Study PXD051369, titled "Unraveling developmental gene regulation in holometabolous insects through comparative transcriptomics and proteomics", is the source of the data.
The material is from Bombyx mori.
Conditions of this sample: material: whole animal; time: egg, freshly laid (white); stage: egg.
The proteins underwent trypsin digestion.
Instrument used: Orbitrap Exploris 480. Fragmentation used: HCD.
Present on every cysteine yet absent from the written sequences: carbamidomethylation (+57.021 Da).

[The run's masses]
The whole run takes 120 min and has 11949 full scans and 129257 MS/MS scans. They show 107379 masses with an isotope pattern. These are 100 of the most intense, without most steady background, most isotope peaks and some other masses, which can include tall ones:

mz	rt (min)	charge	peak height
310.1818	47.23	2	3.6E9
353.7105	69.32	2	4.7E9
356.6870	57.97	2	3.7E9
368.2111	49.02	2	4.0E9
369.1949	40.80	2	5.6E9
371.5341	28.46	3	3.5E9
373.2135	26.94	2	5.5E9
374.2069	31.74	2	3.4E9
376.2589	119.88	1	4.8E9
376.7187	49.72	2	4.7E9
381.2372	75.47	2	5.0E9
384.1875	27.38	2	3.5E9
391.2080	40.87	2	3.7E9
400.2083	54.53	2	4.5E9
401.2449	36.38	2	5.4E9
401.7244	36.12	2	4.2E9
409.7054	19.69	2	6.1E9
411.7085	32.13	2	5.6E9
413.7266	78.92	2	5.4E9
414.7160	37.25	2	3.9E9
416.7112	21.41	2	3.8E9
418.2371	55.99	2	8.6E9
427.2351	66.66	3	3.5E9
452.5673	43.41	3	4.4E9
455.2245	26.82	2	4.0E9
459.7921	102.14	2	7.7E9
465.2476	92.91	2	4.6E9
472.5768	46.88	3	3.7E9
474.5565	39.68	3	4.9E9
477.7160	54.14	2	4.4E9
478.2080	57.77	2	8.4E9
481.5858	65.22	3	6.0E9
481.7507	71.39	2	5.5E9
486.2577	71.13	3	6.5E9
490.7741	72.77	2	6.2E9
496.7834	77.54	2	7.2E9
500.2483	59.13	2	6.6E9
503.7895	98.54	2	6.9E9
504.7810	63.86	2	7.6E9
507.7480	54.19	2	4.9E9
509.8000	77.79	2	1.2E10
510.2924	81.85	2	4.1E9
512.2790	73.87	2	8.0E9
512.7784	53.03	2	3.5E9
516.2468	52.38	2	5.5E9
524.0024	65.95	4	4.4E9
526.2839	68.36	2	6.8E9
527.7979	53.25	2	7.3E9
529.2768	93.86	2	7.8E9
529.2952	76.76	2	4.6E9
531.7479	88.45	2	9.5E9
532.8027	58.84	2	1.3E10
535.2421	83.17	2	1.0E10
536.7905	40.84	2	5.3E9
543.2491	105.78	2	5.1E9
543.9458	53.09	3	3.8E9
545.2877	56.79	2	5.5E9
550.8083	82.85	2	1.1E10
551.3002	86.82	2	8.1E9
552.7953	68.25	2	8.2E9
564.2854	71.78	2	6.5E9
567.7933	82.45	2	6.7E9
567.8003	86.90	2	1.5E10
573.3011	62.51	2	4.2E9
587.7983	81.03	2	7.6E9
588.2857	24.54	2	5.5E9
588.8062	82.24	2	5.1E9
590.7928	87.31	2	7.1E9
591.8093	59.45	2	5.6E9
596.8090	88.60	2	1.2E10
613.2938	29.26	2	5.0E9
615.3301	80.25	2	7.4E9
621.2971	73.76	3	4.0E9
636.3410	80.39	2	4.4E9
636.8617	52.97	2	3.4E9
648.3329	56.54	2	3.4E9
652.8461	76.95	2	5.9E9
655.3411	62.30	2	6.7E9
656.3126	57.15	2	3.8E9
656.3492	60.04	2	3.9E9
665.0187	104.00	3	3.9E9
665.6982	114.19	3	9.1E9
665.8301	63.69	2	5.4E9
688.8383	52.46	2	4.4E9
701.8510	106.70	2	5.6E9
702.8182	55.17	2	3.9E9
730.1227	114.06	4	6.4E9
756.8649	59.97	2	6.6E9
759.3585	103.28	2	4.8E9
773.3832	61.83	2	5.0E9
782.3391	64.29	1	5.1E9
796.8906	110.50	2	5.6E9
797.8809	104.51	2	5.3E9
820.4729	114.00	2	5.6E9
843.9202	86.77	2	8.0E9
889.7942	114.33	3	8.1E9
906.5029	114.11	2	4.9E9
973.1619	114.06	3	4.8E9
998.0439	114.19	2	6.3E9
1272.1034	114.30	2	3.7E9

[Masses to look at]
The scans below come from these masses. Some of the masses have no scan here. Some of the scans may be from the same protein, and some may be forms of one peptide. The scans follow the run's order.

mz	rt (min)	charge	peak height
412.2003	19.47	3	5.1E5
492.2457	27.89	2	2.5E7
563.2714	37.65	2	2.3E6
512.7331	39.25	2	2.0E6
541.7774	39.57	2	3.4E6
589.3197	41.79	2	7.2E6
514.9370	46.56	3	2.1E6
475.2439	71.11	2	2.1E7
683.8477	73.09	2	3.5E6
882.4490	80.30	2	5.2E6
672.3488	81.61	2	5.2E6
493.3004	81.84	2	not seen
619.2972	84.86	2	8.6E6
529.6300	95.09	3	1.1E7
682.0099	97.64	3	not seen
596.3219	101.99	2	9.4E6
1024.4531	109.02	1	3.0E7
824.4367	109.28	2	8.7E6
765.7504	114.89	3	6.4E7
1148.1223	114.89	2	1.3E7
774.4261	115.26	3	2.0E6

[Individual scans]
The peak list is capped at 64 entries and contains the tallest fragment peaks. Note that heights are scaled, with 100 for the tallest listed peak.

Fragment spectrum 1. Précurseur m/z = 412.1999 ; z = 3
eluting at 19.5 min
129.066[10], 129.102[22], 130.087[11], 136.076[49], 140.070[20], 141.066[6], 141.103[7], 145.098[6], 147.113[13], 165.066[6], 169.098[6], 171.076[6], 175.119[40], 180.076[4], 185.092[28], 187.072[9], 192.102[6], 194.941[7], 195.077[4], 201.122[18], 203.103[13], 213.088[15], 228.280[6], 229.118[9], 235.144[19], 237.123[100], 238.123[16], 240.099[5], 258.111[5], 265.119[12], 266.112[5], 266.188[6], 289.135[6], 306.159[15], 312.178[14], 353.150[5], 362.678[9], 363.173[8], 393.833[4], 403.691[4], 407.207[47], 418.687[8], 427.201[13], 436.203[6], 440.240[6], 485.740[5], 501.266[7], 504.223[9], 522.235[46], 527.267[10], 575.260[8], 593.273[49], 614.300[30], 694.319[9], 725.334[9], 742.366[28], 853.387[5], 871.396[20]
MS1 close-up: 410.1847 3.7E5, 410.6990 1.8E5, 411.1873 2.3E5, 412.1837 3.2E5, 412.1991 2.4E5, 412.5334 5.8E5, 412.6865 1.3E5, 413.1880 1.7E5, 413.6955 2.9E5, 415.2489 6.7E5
Annotation:
175.119 y1 +R
312.178 y2 +H
440.240 y3 +Q
527.267 y4 +S
614.300 y5 +S
742.366 y6 +Q
871.396 y7 +E
436.203 y7++
485.740 y8++ +V
265.119 b2 +TY
725.334 y6-NH3
362.678 y6-H2O++
363.173 y6-NH3++
853.387 y7-H2O
427.201 y7-H2O++
522.235 b9-NH3++
237.123 a2
201.122 VE-CO internal
229.118 VE internal
136.076 immonium Y
Hits: {"TYVEQSSQHR": "confident"}
Source protein: Kinesin motor domain-containing protein (A0A8R2LWA4)

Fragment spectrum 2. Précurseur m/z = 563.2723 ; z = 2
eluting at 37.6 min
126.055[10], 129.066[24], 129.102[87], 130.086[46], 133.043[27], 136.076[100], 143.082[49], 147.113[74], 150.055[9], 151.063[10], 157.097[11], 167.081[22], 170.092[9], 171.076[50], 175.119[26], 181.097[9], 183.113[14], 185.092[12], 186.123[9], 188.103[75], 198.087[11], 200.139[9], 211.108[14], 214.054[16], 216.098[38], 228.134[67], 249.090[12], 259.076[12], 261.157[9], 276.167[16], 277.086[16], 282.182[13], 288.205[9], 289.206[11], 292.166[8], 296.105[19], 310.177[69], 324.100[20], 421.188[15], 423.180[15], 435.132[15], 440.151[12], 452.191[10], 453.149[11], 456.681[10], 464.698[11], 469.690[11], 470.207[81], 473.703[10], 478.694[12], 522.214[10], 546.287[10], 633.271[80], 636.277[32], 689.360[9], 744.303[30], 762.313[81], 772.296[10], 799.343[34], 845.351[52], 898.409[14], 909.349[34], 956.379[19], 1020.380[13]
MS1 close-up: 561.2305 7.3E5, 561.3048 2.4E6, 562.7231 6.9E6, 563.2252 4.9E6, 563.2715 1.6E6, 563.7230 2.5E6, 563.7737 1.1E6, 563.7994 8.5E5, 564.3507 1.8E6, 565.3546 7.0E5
Annotation:
147.113 y1 +K
261.157 y2 +N
421.188 y3 +C
636.277 y5 +SQ
799.343 y6 +Y
898.409 y7 +V
228.134 b2 +LN
129.102 y1-H2O
130.086 y1-NH3
211.108 b2-NH3
310.177 b3-NH3
200.139 a2
133.043 immonium C(cam)
136.076 immonium Y
Hits: {"LNVYSQCNK": "confident"}
Source protein: Mitochondrial cardiolipin hydrolase (A0A8R1WPB5)
Another precursor seems to contribute: NTM[+15.9949]EYCYK [z=2] - b2 216.098, y3 470.207, y4 633.271, y5 762.313, y6 909.349

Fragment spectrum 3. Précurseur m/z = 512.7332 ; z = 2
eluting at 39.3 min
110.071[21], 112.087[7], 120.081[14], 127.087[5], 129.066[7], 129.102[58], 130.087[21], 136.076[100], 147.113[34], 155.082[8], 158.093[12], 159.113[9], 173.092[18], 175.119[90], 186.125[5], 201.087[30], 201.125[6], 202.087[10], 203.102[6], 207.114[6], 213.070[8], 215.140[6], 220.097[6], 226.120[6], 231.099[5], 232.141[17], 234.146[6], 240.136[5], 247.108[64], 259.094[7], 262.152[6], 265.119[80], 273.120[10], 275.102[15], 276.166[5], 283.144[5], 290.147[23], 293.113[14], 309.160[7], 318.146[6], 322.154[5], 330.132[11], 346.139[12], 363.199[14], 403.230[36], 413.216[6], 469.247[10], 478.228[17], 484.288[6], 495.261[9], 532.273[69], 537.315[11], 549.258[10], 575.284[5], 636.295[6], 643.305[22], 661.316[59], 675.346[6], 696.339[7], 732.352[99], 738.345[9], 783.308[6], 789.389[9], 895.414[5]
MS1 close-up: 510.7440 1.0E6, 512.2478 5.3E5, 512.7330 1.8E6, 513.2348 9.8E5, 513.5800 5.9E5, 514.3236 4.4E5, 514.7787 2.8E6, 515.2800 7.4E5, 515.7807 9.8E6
Annotation:
175.119 y1 +R
290.147 y2 +D
403.230 y3 +I
532.273 y4 +E
661.316 y5 +E
732.352 y6 +A
895.414 y7 +Y
293.113 b2 +EY
158.093 y1-NH3
273.120 y2-NH3
643.305 y5-H2O
322.154 y5-H2O++
275.102 b2-H2O
346.139 b3-H2O
265.119 a2
173.092 AE-CO internal
201.087 AE internal
231.099 EE-CO internal
259.094 EE internal
330.132 AEE internal
112.087 immonium R-NH3
136.076 immonium Y
Hits: {"EYAEEIDR": "confident"}
Source protein: Kinesin motor domain-containing protein (A0A8R2LWA4)

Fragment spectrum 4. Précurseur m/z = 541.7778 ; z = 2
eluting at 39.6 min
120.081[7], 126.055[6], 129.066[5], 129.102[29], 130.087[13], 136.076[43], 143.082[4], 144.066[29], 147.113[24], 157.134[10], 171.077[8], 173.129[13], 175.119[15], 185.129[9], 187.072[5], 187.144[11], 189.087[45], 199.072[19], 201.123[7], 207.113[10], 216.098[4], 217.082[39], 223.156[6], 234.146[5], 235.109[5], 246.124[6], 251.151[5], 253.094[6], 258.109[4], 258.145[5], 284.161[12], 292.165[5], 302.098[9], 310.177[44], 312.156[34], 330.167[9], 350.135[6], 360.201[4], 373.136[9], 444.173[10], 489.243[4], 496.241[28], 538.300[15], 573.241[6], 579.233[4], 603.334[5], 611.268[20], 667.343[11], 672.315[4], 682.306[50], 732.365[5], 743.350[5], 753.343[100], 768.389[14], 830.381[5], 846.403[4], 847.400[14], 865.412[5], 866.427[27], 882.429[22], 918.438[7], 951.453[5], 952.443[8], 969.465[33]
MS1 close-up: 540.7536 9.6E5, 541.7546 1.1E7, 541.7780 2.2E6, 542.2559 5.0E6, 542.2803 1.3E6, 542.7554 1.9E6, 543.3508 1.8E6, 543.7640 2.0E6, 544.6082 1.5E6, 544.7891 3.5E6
Annotation:
175.119 y1 +R
538.300 y4 +YTV
667.343 y5 +E
768.389 y6 +T
882.429 y7 +N
969.465 y8 +S
201.123 b2 +IS
865.412 y7-NH3
951.453 y8-H2O
952.443 y8-NH3
173.129 a2
136.076 immonium Y
Hits: {"ISNTEYTVR": "confident"}
Source protein: Kinesin motor domain-containing protein (A0A8R2LWA4)

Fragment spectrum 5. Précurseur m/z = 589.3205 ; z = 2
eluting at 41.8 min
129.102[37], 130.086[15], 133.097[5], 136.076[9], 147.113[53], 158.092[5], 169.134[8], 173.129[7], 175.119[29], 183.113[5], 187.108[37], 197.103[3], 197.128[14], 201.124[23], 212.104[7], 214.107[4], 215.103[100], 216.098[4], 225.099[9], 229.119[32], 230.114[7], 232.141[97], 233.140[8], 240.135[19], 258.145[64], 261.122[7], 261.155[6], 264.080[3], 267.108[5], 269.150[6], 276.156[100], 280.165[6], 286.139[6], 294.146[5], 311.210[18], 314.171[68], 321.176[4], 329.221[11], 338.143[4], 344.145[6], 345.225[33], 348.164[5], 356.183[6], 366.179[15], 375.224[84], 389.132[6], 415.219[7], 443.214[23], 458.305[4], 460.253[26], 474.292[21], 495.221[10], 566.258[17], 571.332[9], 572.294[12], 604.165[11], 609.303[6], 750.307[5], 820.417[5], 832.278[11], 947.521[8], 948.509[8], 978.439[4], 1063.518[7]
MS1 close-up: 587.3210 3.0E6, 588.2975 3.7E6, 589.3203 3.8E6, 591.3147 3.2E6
Annotation: none
Hits: no reliable match

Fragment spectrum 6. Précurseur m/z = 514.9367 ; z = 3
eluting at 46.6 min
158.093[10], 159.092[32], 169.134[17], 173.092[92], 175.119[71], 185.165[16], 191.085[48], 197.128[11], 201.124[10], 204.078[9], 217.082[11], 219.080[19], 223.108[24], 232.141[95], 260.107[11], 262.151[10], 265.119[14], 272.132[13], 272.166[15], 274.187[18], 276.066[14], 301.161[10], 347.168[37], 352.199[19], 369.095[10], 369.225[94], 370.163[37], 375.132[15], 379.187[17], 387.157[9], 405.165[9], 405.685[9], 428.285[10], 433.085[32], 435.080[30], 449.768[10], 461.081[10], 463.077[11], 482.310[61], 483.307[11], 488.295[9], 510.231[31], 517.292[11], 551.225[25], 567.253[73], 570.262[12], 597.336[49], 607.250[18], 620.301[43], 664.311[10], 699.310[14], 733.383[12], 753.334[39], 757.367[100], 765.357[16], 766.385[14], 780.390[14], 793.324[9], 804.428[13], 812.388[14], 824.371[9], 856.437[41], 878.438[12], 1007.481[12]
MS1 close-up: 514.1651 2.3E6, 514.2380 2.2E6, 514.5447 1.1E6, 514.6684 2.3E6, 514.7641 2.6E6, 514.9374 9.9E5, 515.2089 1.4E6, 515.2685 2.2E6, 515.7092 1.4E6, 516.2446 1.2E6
Annotation:
175.119 y1 +R
262.151 y2 +S
551.225 y4 +CE
664.311 y5 +I
765.357 y6 +T
878.438 y7 +I
1007.481 y8 +E
197.128 b2 +VP
158.093 y1-NH3
169.134 a2
Hits: {"VPPNKEITICESR": "probable"}
Source protein: Mitochondrial cardiolipin hydrolase (A0A8R1WPB5)
Another precursor seems to contribute: TAVCDIPPR [z=2] - b2 173.092, y3 369.225, y4 482.310, y5 597.336, y6 757.367, y7 856.437

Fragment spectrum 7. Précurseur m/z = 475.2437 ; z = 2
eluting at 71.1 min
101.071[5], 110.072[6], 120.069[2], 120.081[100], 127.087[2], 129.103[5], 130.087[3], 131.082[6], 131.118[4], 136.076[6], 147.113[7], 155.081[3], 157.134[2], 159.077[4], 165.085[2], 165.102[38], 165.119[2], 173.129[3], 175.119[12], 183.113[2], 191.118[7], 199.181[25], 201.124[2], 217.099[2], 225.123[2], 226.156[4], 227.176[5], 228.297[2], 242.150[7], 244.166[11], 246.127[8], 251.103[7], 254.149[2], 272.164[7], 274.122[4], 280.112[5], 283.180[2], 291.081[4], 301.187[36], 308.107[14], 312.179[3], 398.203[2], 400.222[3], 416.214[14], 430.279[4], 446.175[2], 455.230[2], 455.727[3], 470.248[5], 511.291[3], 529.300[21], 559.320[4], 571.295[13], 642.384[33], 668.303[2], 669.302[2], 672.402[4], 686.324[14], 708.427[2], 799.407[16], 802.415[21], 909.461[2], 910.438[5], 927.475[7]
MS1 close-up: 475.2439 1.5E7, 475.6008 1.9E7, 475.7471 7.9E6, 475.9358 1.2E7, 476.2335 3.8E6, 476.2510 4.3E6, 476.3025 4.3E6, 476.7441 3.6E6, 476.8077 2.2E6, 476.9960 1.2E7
Annotation:
147.113 y1 +K
244.166 y2 +P
301.187 y3 +G
416.214 y4 +D
529.300 y5 +I
642.384 y6 +I
802.415 y7 +C
308.107 b2 +FC
129.103 y1-H2O
130.087 y1-NH3
226.156 y2-H2O
398.203 y4-H2O
511.291 y5-H2O
280.112 a2
127.087 GP-CO internal
155.081 GP internal
199.181 II-CO internal
227.176 II internal
246.127 CI-CO internal
274.122 CI internal
120.081 immonium F
Hits: {"FCIIDGPK": "confident"}
Source protein: Mitochondrial cardiolipin hydrolase (A0A8R1WPB5)

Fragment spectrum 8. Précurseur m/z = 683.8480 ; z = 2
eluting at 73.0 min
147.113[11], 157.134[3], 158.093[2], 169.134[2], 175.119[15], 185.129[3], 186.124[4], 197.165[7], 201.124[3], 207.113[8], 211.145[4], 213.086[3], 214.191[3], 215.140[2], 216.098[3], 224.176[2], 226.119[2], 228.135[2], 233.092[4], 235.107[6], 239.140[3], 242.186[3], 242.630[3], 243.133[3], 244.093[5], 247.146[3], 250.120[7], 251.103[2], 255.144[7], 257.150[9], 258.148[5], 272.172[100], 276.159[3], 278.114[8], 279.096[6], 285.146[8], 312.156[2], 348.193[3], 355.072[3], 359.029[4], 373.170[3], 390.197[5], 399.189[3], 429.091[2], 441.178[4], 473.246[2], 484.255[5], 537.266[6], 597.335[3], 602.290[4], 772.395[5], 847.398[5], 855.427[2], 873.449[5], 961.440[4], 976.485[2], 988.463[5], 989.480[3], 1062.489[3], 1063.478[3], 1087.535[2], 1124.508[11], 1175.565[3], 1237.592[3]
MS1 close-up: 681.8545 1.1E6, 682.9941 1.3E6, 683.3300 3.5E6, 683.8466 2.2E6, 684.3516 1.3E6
Annotation:
147.113 y1 +K
276.159 y2 +E
390.197 y3 +N
537.266 y4 +F
847.398 y6 +YF
961.440 y7 +N
1124.508 y8 +Y
1237.592 y9 +I
242.186 b2 +KI
976.485 b7
258.148 y2-H2O
373.170 y3-NH3
224.176 b2-H2O
214.191 a2
Hits: {"KIYNYFFNEK via the M+1 peak": "confident"}
Source protein: Mitochondrial cardiolipin hydrolase (A0A8R1WPB5)

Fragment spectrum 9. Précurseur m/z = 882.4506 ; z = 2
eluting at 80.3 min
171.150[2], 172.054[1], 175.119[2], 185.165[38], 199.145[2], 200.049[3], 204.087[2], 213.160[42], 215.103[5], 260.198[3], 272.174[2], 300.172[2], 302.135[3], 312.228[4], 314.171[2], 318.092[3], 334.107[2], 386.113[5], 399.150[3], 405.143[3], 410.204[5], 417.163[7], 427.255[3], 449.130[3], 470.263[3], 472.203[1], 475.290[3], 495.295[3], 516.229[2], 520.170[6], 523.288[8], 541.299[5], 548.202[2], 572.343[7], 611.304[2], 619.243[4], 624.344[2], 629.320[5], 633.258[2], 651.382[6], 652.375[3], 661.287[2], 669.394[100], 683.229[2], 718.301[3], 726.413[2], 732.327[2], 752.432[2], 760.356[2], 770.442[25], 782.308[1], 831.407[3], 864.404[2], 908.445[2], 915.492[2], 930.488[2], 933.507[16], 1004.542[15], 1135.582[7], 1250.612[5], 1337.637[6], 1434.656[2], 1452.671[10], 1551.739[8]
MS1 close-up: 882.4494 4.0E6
Annotation:
260.198 y2 +IK
475.290 y4 +SQ
572.343 y5 +P
669.394 y6 +P
770.442 y7 +T
933.507 y8 +Y
1004.542 y9 +A
1135.582 y10 +M
1250.612 y11 +D
1337.637 y12 +S
1452.671 y13 +D
1551.739 y14 +V
213.160 b2 +IV
312.228 b3 +V
427.255 b4 +D
629.320 b6 +SD
760.356 b7 +M
651.382 y6-H2O
752.432 y7-H2O
915.492 y8-H2O
1434.656 y13-H2O
611.304 b6-H2O
185.165 a2
171.150 VV-CO internal
199.145 VV internal
215.103 VD internal
302.135 VDS internal
314.171 VVD internal
318.092 DSD internal
334.107 SDM internal
405.143 SDMA internal
410.204 PPSQ internal
417.163 VDSD internal
523.288 PPSQI internal
Hits: {"IVVDSDMAYTPPSQIK": "confident"}
Source protein: Mitochondrial cardiolipin hydrolase (A0A8R1WPB5)

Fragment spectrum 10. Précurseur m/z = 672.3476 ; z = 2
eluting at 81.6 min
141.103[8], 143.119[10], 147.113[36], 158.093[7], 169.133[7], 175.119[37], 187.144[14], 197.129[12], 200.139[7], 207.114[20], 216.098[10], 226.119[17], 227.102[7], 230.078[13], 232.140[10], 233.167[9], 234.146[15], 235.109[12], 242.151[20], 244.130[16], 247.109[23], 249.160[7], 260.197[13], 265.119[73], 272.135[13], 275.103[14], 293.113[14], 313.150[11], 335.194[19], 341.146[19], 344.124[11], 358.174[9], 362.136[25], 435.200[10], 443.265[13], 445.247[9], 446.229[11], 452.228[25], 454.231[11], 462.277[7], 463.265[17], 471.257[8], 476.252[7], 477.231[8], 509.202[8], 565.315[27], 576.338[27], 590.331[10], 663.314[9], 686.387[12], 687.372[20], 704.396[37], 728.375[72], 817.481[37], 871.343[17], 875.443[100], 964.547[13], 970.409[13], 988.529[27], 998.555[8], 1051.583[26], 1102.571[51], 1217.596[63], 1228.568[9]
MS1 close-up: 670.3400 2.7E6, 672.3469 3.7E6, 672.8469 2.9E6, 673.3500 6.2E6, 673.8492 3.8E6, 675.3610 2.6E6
Annotation:
147.113 y1 +K
234.146 y2 +S
335.194 y3 +T
576.338 y5 +IQ
704.396 y6 +Q
817.481 y7 +I
964.547 y8 +F
1051.583 y9 +S
293.113 b2 +EY
446.229 y4-NH3
686.387 y6-H2O
687.372 y6-NH3
275.103 b2-H2O
362.136 b3-H2O
509.202 b4-H2O
265.119 a2
471.257 QIQT internal
476.252 SFIQ internal
Hits: {"EYSFIQIQTSK": "confident"}
Source protein: Mitochondrial cardiolipin hydrolase (A0A8R1WPB5)

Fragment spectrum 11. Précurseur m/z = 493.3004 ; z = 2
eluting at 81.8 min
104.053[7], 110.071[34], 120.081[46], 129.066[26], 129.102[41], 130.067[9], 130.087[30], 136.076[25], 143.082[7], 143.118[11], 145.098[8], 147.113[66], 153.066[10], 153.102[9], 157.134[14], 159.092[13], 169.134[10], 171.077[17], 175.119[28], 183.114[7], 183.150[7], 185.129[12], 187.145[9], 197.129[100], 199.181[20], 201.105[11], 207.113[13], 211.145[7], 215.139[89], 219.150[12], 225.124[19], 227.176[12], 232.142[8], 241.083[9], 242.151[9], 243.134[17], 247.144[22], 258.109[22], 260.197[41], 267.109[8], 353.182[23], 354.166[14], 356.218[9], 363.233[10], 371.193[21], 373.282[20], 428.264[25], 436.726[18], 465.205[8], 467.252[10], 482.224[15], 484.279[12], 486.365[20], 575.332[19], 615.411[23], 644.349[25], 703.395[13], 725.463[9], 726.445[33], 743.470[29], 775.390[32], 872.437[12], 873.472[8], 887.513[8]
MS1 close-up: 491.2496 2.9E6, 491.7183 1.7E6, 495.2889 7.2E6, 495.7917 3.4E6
Annotation:
147.113 y1 +K
260.197 y2 +L
373.282 y3 +L
486.365 y4 +L
615.411 y5 +E
743.470 y6 +Q
243.134 b2 +EI
371.193 b3 +Q
129.102 y1-H2O
130.087 y1-NH3
725.463 y6-H2O
726.445 y6-NH3
363.233 y6-H2O++
225.124 b2-H2O
353.182 b3-H2O
354.166 b3-NH3
482.224 b4-H2O
215.139 a2
356.218 ELL internal
484.279 IQEL internal
Hits: {"EIQELLLK": "confident"}
Source protein: Kinesin motor domain-containing protein (A0A8R2LWA4)

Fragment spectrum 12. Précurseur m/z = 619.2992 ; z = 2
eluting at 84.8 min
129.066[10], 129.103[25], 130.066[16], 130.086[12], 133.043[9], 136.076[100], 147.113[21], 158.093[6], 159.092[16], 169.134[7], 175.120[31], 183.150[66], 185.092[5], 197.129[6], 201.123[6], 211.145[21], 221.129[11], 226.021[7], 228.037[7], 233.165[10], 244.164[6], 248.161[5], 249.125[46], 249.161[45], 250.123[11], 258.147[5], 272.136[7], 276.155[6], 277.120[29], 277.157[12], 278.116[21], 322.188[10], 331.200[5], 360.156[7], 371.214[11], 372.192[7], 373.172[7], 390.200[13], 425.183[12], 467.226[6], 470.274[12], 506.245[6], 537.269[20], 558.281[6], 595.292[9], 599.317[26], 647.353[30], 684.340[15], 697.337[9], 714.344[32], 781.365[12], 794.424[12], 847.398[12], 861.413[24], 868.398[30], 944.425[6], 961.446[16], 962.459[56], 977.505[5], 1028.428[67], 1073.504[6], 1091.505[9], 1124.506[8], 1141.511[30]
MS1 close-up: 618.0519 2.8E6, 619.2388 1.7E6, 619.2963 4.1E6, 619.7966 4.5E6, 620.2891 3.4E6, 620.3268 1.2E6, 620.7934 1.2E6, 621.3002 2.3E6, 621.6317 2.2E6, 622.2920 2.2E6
Annotation:
147.113 y1 +K
276.155 y2 +E
390.200 y3 +N
537.269 y4 +F
684.340 y5 +F
847.398 y6 +Y
961.446 y7 +N
1124.506 y8 +Y
277.157 b2 +IY
962.459 b7
1091.505 b8 +E
129.103 y1-H2O
130.086 y1-NH3
258.147 y2-H2O
372.192 y3-H2O
373.172 y3-NH3
944.425 b7-H2O
249.161 a2
425.183 NYF internal
136.076 immonium Y
Hits: {"IYNYFFNEK": "confident"}
Source protein: Mitochondrial cardiolipin hydrolase (A0A8R1WPB5)

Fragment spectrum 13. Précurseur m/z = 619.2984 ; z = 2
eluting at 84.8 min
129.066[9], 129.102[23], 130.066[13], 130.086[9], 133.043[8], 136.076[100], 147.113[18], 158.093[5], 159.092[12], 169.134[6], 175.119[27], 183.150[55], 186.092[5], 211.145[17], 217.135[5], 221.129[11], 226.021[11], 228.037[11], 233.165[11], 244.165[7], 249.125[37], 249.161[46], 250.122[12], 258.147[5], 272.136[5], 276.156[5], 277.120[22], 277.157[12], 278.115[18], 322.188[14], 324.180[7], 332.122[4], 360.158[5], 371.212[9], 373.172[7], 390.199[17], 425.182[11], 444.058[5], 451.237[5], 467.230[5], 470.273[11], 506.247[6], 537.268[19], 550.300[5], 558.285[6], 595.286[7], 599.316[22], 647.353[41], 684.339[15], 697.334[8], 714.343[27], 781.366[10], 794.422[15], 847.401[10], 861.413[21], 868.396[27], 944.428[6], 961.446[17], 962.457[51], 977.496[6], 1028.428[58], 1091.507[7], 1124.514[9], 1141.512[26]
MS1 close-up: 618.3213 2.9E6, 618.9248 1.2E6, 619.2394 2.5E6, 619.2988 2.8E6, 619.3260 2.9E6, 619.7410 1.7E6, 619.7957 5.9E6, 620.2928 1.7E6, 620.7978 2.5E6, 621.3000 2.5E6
Same precursor as scan 12 and at about the same time. Shared peaks include that scan's y1, y2, y3, y4, y5, y6, y7 and y8.
Annotation:
147.113 y1 +K
276.156 y2 +E
390.199 y3 +N
537.268 y4 +F
684.339 y5 +F
847.401 y6 +Y
961.446 y7 +N
1124.514 y8 +Y
277.157 b2 +IY
962.457 b7
129.102 y1-H2O
130.086 y1-NH3
258.147 y2-H2O
373.172 y3-NH3
944.428 b7-H2O
249.161 a2
425.182 NYF internal
136.076 immonium Y
Hits: {"IYNYFFNEK": "confident"}
Source protein: Mitochondrial cardiolipin hydrolase (A0A8R1WPB5)

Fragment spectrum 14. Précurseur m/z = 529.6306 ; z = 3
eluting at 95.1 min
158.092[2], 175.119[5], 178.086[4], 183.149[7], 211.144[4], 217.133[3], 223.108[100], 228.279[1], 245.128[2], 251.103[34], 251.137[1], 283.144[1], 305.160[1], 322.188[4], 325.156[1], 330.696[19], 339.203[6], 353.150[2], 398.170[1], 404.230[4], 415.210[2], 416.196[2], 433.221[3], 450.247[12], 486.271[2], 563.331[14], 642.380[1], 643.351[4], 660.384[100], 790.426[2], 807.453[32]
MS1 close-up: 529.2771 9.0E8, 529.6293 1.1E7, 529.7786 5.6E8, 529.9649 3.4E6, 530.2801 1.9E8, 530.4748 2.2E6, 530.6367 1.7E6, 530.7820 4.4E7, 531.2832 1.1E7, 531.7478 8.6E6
Annotation: none
Hits: unassigned
Some peaks fit a peptide that may have been co-isolated: SYFPIQFR [z=2] - y1 175.119, b2 251.103, y2 322.188, b3 398.170, y3 450.247, y4 563.331, y5 660.384, y6 807.453

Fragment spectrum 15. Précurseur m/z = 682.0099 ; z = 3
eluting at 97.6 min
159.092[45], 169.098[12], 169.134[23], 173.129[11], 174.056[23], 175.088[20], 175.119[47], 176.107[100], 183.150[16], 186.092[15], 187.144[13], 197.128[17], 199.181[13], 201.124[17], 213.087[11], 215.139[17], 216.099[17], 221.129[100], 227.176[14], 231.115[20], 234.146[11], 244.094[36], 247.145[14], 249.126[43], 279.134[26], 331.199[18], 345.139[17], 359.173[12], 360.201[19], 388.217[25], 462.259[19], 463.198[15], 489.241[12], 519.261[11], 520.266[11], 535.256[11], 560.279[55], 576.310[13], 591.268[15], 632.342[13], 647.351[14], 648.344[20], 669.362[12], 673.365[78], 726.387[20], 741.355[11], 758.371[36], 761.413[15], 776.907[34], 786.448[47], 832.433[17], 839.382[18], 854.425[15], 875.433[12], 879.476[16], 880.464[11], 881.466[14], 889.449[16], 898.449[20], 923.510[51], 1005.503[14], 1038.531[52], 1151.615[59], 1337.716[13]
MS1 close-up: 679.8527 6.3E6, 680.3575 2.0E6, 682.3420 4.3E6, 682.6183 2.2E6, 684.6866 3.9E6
Annotation:
175.119 y1 +R
360.201 y3 +NA
489.241 y4 +E
560.279 y5 +A
673.365 y6 +L
786.448 y7 +L
923.510 y8 +H
462.259 y8++
1038.531 y9 +D
1151.615 y10 +L
576.310 y10++
1337.716 y12 +SV
669.362 y12++
726.387 y13++ +N
776.907 y14++ +T
898.449 y16++ +DQ
249.126 b2 +FT
832.433 y15-NH3++
889.449 y16-H2O++
231.115 b2-H2O
221.129 a2
199.181 LL-CO internal
216.099 TN internal
227.176 LL internal
244.094 DQ internal
345.139 TDQ internal
Hits: {"FTDQTNSVLDHLLAENAR": "confident"}
Source protein: Kinesin motor domain-containing protein (A0A8R2LWA4)

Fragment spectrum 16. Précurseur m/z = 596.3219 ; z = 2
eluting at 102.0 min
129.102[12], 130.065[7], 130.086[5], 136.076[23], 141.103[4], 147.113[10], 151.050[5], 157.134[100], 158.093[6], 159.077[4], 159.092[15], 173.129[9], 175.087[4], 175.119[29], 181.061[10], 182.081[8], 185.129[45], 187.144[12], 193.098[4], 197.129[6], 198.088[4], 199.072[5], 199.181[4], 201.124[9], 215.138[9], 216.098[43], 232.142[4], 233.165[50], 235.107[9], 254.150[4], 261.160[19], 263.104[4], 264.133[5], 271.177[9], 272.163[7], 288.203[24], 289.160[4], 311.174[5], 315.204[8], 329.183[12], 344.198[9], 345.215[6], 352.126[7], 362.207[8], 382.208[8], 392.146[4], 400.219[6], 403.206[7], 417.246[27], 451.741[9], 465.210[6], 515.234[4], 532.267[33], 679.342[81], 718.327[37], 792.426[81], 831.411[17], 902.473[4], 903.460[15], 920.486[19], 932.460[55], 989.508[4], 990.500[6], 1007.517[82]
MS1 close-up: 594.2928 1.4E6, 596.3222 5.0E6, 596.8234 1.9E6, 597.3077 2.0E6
Annotation:
175.119 y1 +R
288.203 y2 +L
417.246 y3 +E
679.342 y5 +FD
792.426 y6 +L
920.486 y7 +Q
1007.517 y8 +S
185.129 b2 +AL
272.163 b3 +S
400.219 b4 +Q
158.093 y1-NH3
271.177 y2-NH3
902.473 y7-H2O
903.460 y7-NH3
451.741 y7-H2O++
989.508 y8-H2O
990.500 y8-NH3
254.150 b3-H2O
382.208 b4-H2O
157.134 a2
173.129 LS-CO internal
198.088 SQ-H2O internal
201.124 LS internal
216.098 SQ internal
235.107 FD-CO internal
263.104 FD internal
311.174 LSQ-H2O internal
329.183 LSQ internal
392.146 FDE internal
Hits: {"ALSQLFDELR": "confident"}
Source protein: Kinesin motor domain-containing protein (A0A8R2LWA4)
Another precursor seems to contribute: FITLWENNR [z=2] - b2 261.160, y2 289.160, b3 362.207, y3 403.206, y5 718.327, y6 831.411, y7 932.460

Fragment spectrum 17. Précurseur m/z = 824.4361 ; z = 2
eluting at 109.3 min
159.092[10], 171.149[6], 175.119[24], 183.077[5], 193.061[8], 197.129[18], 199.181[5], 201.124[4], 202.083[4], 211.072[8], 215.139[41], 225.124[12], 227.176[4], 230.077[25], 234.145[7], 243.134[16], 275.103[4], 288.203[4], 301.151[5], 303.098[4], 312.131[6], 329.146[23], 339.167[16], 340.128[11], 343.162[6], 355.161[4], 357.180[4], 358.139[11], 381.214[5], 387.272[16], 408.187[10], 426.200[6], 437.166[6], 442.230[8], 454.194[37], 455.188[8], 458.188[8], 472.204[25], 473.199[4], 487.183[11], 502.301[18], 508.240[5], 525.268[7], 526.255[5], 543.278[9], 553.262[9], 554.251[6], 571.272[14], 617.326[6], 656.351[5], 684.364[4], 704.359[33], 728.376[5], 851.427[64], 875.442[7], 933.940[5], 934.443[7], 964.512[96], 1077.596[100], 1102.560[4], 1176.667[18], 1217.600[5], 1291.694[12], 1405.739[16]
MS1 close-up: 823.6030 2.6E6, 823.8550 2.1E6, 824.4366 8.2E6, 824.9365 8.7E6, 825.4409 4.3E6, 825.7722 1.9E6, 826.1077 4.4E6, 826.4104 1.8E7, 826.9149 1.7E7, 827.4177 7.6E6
Annotation:
175.119 y1 +R
288.203 y2 +I
387.272 y3 +V
502.301 y4 +D
617.326 y5 +D
704.359 y6 +S
851.427 y7 +F
964.512 y8 +L
1077.596 y9 +I
1176.667 y10 +V
1291.694 y11 +D
1405.739 y12 +N
243.134 b2 +EI
357.180 b3 +N
472.204 b4 +D
571.272 b5 +V
684.364 b6 +I
225.124 b2-H2O
339.167 b3-H2O
454.194 b4-H2O
553.262 b5-H2O
554.251 b5-NH3
215.139 a2
543.278 a5
199.181 IL-CO internal
202.083 ND-CO internal
227.176 IL internal
230.077 ND internal
329.146 NDV internal
343.162 IND internal
442.230 INDV internal
Hits: {"EINDVILFSDDVIR": "confident"}
Source protein: Mitochondrial cardiolipin hydrolase (A0A8R1WPB5)

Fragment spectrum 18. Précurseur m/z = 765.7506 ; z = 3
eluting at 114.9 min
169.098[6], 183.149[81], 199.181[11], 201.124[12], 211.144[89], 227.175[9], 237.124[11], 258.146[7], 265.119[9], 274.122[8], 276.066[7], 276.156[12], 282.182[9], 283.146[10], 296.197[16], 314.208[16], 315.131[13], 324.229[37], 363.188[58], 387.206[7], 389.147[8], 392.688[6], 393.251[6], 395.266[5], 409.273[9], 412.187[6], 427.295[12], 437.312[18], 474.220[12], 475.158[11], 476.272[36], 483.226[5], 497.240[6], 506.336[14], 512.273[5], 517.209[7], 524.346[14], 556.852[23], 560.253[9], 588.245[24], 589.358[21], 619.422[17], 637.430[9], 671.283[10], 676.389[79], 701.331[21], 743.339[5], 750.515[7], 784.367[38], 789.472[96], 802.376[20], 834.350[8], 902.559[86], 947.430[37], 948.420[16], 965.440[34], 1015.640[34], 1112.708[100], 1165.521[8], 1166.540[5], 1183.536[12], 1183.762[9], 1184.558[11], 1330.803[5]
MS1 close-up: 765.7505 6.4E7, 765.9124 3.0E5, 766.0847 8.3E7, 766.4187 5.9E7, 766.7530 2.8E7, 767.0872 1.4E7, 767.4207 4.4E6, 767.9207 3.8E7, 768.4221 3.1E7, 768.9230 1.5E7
Annotation:
276.156 y2 +EK
363.188 y3 +S
476.272 y4 +I
589.358 y5 +I
676.389 y6 +S
789.472 y7 +L
902.559 y8 +I
1015.640 y9 +L
556.852 y10++ +P
1330.803 y12 +FA
315.131 b4
475.158 b5 +C
588.245 b6 +I
701.331 b7 +I
802.376 b8 +T
965.440 b9 +Y
1183.536 b11 +FA
258.146 y2-H2O
784.367 b8-H2O
947.430 b9-H2O
560.253 a6
169.098 AP internal
183.149 PL-CO internal
199.181 II-CO internal
201.124 LS internal
211.144 PL internal
227.175 II internal
237.124 TY-CO internal
265.119 TY internal
274.122 CI internal
276.066 DC internal
282.182 APL internal
296.197 ILS-H2O internal
314.208 ILS internal
324.229 PLI internal
387.206 CII internal
389.147 DCI internal
395.266 APLI internal
412.187 TYF internal
427.295 LILS internal
437.312 PLIL internal
483.226 TYFA internal
524.346 PLILS internal
637.430 PLILSI internal
Hits: {"AGADCIITYFAPLILSIISEK": "confident"}
Source protein: Delta-aminolevulinic acid dehydratase (A0A8R2HR00)

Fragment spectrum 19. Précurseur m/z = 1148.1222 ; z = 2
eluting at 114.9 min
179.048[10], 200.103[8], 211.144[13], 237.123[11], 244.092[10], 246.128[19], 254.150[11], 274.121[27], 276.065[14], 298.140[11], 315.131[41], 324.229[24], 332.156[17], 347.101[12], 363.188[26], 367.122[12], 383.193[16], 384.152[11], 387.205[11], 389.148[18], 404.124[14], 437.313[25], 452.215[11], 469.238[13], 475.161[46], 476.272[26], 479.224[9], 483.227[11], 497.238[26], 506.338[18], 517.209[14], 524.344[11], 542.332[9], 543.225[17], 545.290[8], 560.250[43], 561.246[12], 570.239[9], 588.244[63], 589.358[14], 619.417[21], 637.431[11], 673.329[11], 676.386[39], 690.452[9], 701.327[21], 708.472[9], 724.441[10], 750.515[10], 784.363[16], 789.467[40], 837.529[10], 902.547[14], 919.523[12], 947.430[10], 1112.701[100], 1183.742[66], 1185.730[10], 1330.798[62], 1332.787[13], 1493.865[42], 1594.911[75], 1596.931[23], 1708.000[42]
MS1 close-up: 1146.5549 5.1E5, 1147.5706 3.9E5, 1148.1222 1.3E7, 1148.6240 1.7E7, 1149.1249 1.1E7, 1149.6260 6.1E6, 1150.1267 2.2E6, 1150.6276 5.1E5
The same neutral mass as scan 18, at another charge and at about the same time. The peaks in common include that scan's b7, y3, y4, y5, y6, y7, y8 and y12.
Annotation:
363.188 y3 +SEK
476.272 y4 +I
589.358 y5 +I
676.386 y6 +S
789.467 y7 +L
902.547 y8 +I
1112.701 y10 +PL
1183.742 y11 +A
1330.798 y12 +F
1493.865 y13 +Y
1594.911 y14 +T
1708.000 y15 +I
200.103 b3 +AGA
315.131 b4 +D
475.161 b5 +C
588.244 b6 +I
701.327 b7 +I
570.239 b6-H2O
784.363 b8-H2O
947.430 b9-H2O
560.250 a6
211.144 PL internal
244.092 GAD internal
246.128 CI-CO internal
274.121 CI internal
276.065 DC internal
324.229 PLI internal
347.101 ADC internal
387.205 CII internal
389.148 DCI internal
404.124 GADC internal
437.313 PLIL internal
483.227 TYFA internal
524.344 PLILS internal
637.431 PLILSI internal
Hits: {"AGADCIITYFAPLILSIISEK": "confident"}
Source protein: Delta-aminolevulinic acid dehydratase (A0A8R2HR00)

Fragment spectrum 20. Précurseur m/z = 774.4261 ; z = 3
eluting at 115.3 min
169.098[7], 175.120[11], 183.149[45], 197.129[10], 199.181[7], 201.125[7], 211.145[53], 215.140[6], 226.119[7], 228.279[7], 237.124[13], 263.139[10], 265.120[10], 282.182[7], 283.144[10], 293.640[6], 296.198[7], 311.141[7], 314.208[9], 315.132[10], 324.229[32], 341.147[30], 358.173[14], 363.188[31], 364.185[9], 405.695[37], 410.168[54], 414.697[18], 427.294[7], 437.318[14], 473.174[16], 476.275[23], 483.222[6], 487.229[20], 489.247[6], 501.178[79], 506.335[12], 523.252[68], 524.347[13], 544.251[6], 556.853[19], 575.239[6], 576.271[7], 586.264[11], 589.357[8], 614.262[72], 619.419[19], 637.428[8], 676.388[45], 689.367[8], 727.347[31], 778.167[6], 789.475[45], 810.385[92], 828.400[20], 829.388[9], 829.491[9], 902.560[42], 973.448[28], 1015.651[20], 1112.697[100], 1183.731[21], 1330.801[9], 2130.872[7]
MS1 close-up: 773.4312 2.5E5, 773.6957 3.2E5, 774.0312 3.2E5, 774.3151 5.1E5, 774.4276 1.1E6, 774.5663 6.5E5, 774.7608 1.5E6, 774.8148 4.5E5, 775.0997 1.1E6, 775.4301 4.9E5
Compared with scan 18, this peptide measures about 26.03 Da heavier. The peaks in common include that scan's y4, y5, y6, y7, y8, y9, y10++ and y12. Moved by the same mass: scan 18's b5 to 501.178, b6 to 614.262, b7 to 727.347, b8 to 828.400.
Annotation:
363.188 y3 +SEK
476.275 y4 +I
589.357 y5 +I
676.388 y6 +S
789.475 y7 +L
902.560 y8 +I
1015.651 y9 +L
1112.697 y10 +P
556.853 y10++
1183.731 y11 +A
1330.801 y12 +F
226.119 b3 +[+26.0157]-AGA
341.147 b4 +D
501.178 b5 +C
614.262 b6 +I
727.347 b7 +I
828.400 b8 +T
810.385 b8-H2O
973.448 b9-H2O
586.264 a6
169.098 AP internal
183.149 PL-CO internal
197.129 IT-H2O internal
201.125 LS internal
211.145 PL internal
215.140 IT internal
237.124 TY-CO internal
265.120 TY internal
282.182 APL internal
283.144 YF-CO internal
296.198 ILS-H2O internal
311.141 YF internal
314.208 ILS internal
324.229 PLI internal
427.294 LILS internal
483.222 TYFA internal
524.347 PLILS internal
637.428 PLILSI internal
Hits: {"[+26.0157]-AGADCIITYFAPLILSIISEK": "probable"}
Source protein: Delta-aminolevulinic acid dehydratase (A0A8R2HR00)

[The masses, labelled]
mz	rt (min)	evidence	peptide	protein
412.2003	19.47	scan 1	TYVEQSSQHR	Kinesin motor domain-containing protein (A0A8R2LWA4)
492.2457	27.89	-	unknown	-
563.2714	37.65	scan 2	LNVYSQCNK	Mitochondrial cardiolipin hydrolase (A0A8R1WPB5)
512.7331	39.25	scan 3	EYAEEIDR	Kinesin motor domain-containing protein (A0A8R2LWA4)
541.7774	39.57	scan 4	ISNTEYTVR	Kinesin motor domain-containing protein (A0A8R2LWA4)
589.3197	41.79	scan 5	unknown	-
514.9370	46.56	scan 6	VPPNKEITICESR	Mitochondrial cardiolipin hydrolase (A0A8R1WPB5)
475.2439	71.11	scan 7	FCIIDGPK	Mitochondrial cardiolipin hydrolase (A0A8R1WPB5)
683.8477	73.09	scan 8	KIYNYFFNEK via the M+1 peak	Mitochondrial cardiolipin hydrolase (A0A8R1WPB5)
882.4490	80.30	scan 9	IVVDSDMAYTPPSQIK	Mitochondrial cardiolipin hydrolase (A0A8R1WPB5)
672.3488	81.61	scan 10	EYSFIQIQTSK	Mitochondrial cardiolipin hydrolase (A0A8R1WPB5)
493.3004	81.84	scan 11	EIQELLLK	Kinesin motor domain-containing protein (A0A8R2LWA4)
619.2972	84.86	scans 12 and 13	IYNYFFNEK	Mitochondrial cardiolipin hydrolase (A0A8R1WPB5)
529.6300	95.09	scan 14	unknown	-
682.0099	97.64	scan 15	FTDQTNSVLDHLLAENAR	Kinesin motor domain-containing protein (A0A8R2LWA4)
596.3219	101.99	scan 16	ALSQLFDELR	Kinesin motor domain-containing protein (A0A8R2LWA4)
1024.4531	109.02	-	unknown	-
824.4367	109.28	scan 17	EINDVILFSDDVIR	Mitochondrial cardiolipin hydrolase (A0A8R1WPB5)
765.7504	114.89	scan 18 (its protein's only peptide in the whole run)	AGADCIITYFAPLILSIISEK	Delta-aminolevulinic acid dehydratase (A0A8R2HR00) (rests on one peptide)
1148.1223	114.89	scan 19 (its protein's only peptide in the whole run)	AGADCIITYFAPLILSIISEK	Delta-aminolevulinic acid dehydratase (A0A8R2HR00) (rests on one peptide)
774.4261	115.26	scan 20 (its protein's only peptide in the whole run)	[+26.0157]-AGADCIITYFAPLILSIISEK	Delta-aminolevulinic acid dehydratase (A0A8R2HR00) (rests on one peptide)

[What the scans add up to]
- Scans 1, 3, 4, 11, 15 and 16: 6 peptides of Kinesin motor domain-containing protein (A0A8R2LWA4). These scans cover residues 131-149, 372-379, 413-420, 535-544 and 907-924 of its 1132 residues.
- Scans 2, 6, 7, 8, 9, 10, 12, 13 and 17: 8 peptides of Mitochondrial cardiolipin hydrolase (A0A8R1WPB5). These scans cover residues 25-34, 56-69, 74-86, 132-147, 151-161, 170-177 and 192-200 of its 266 residues.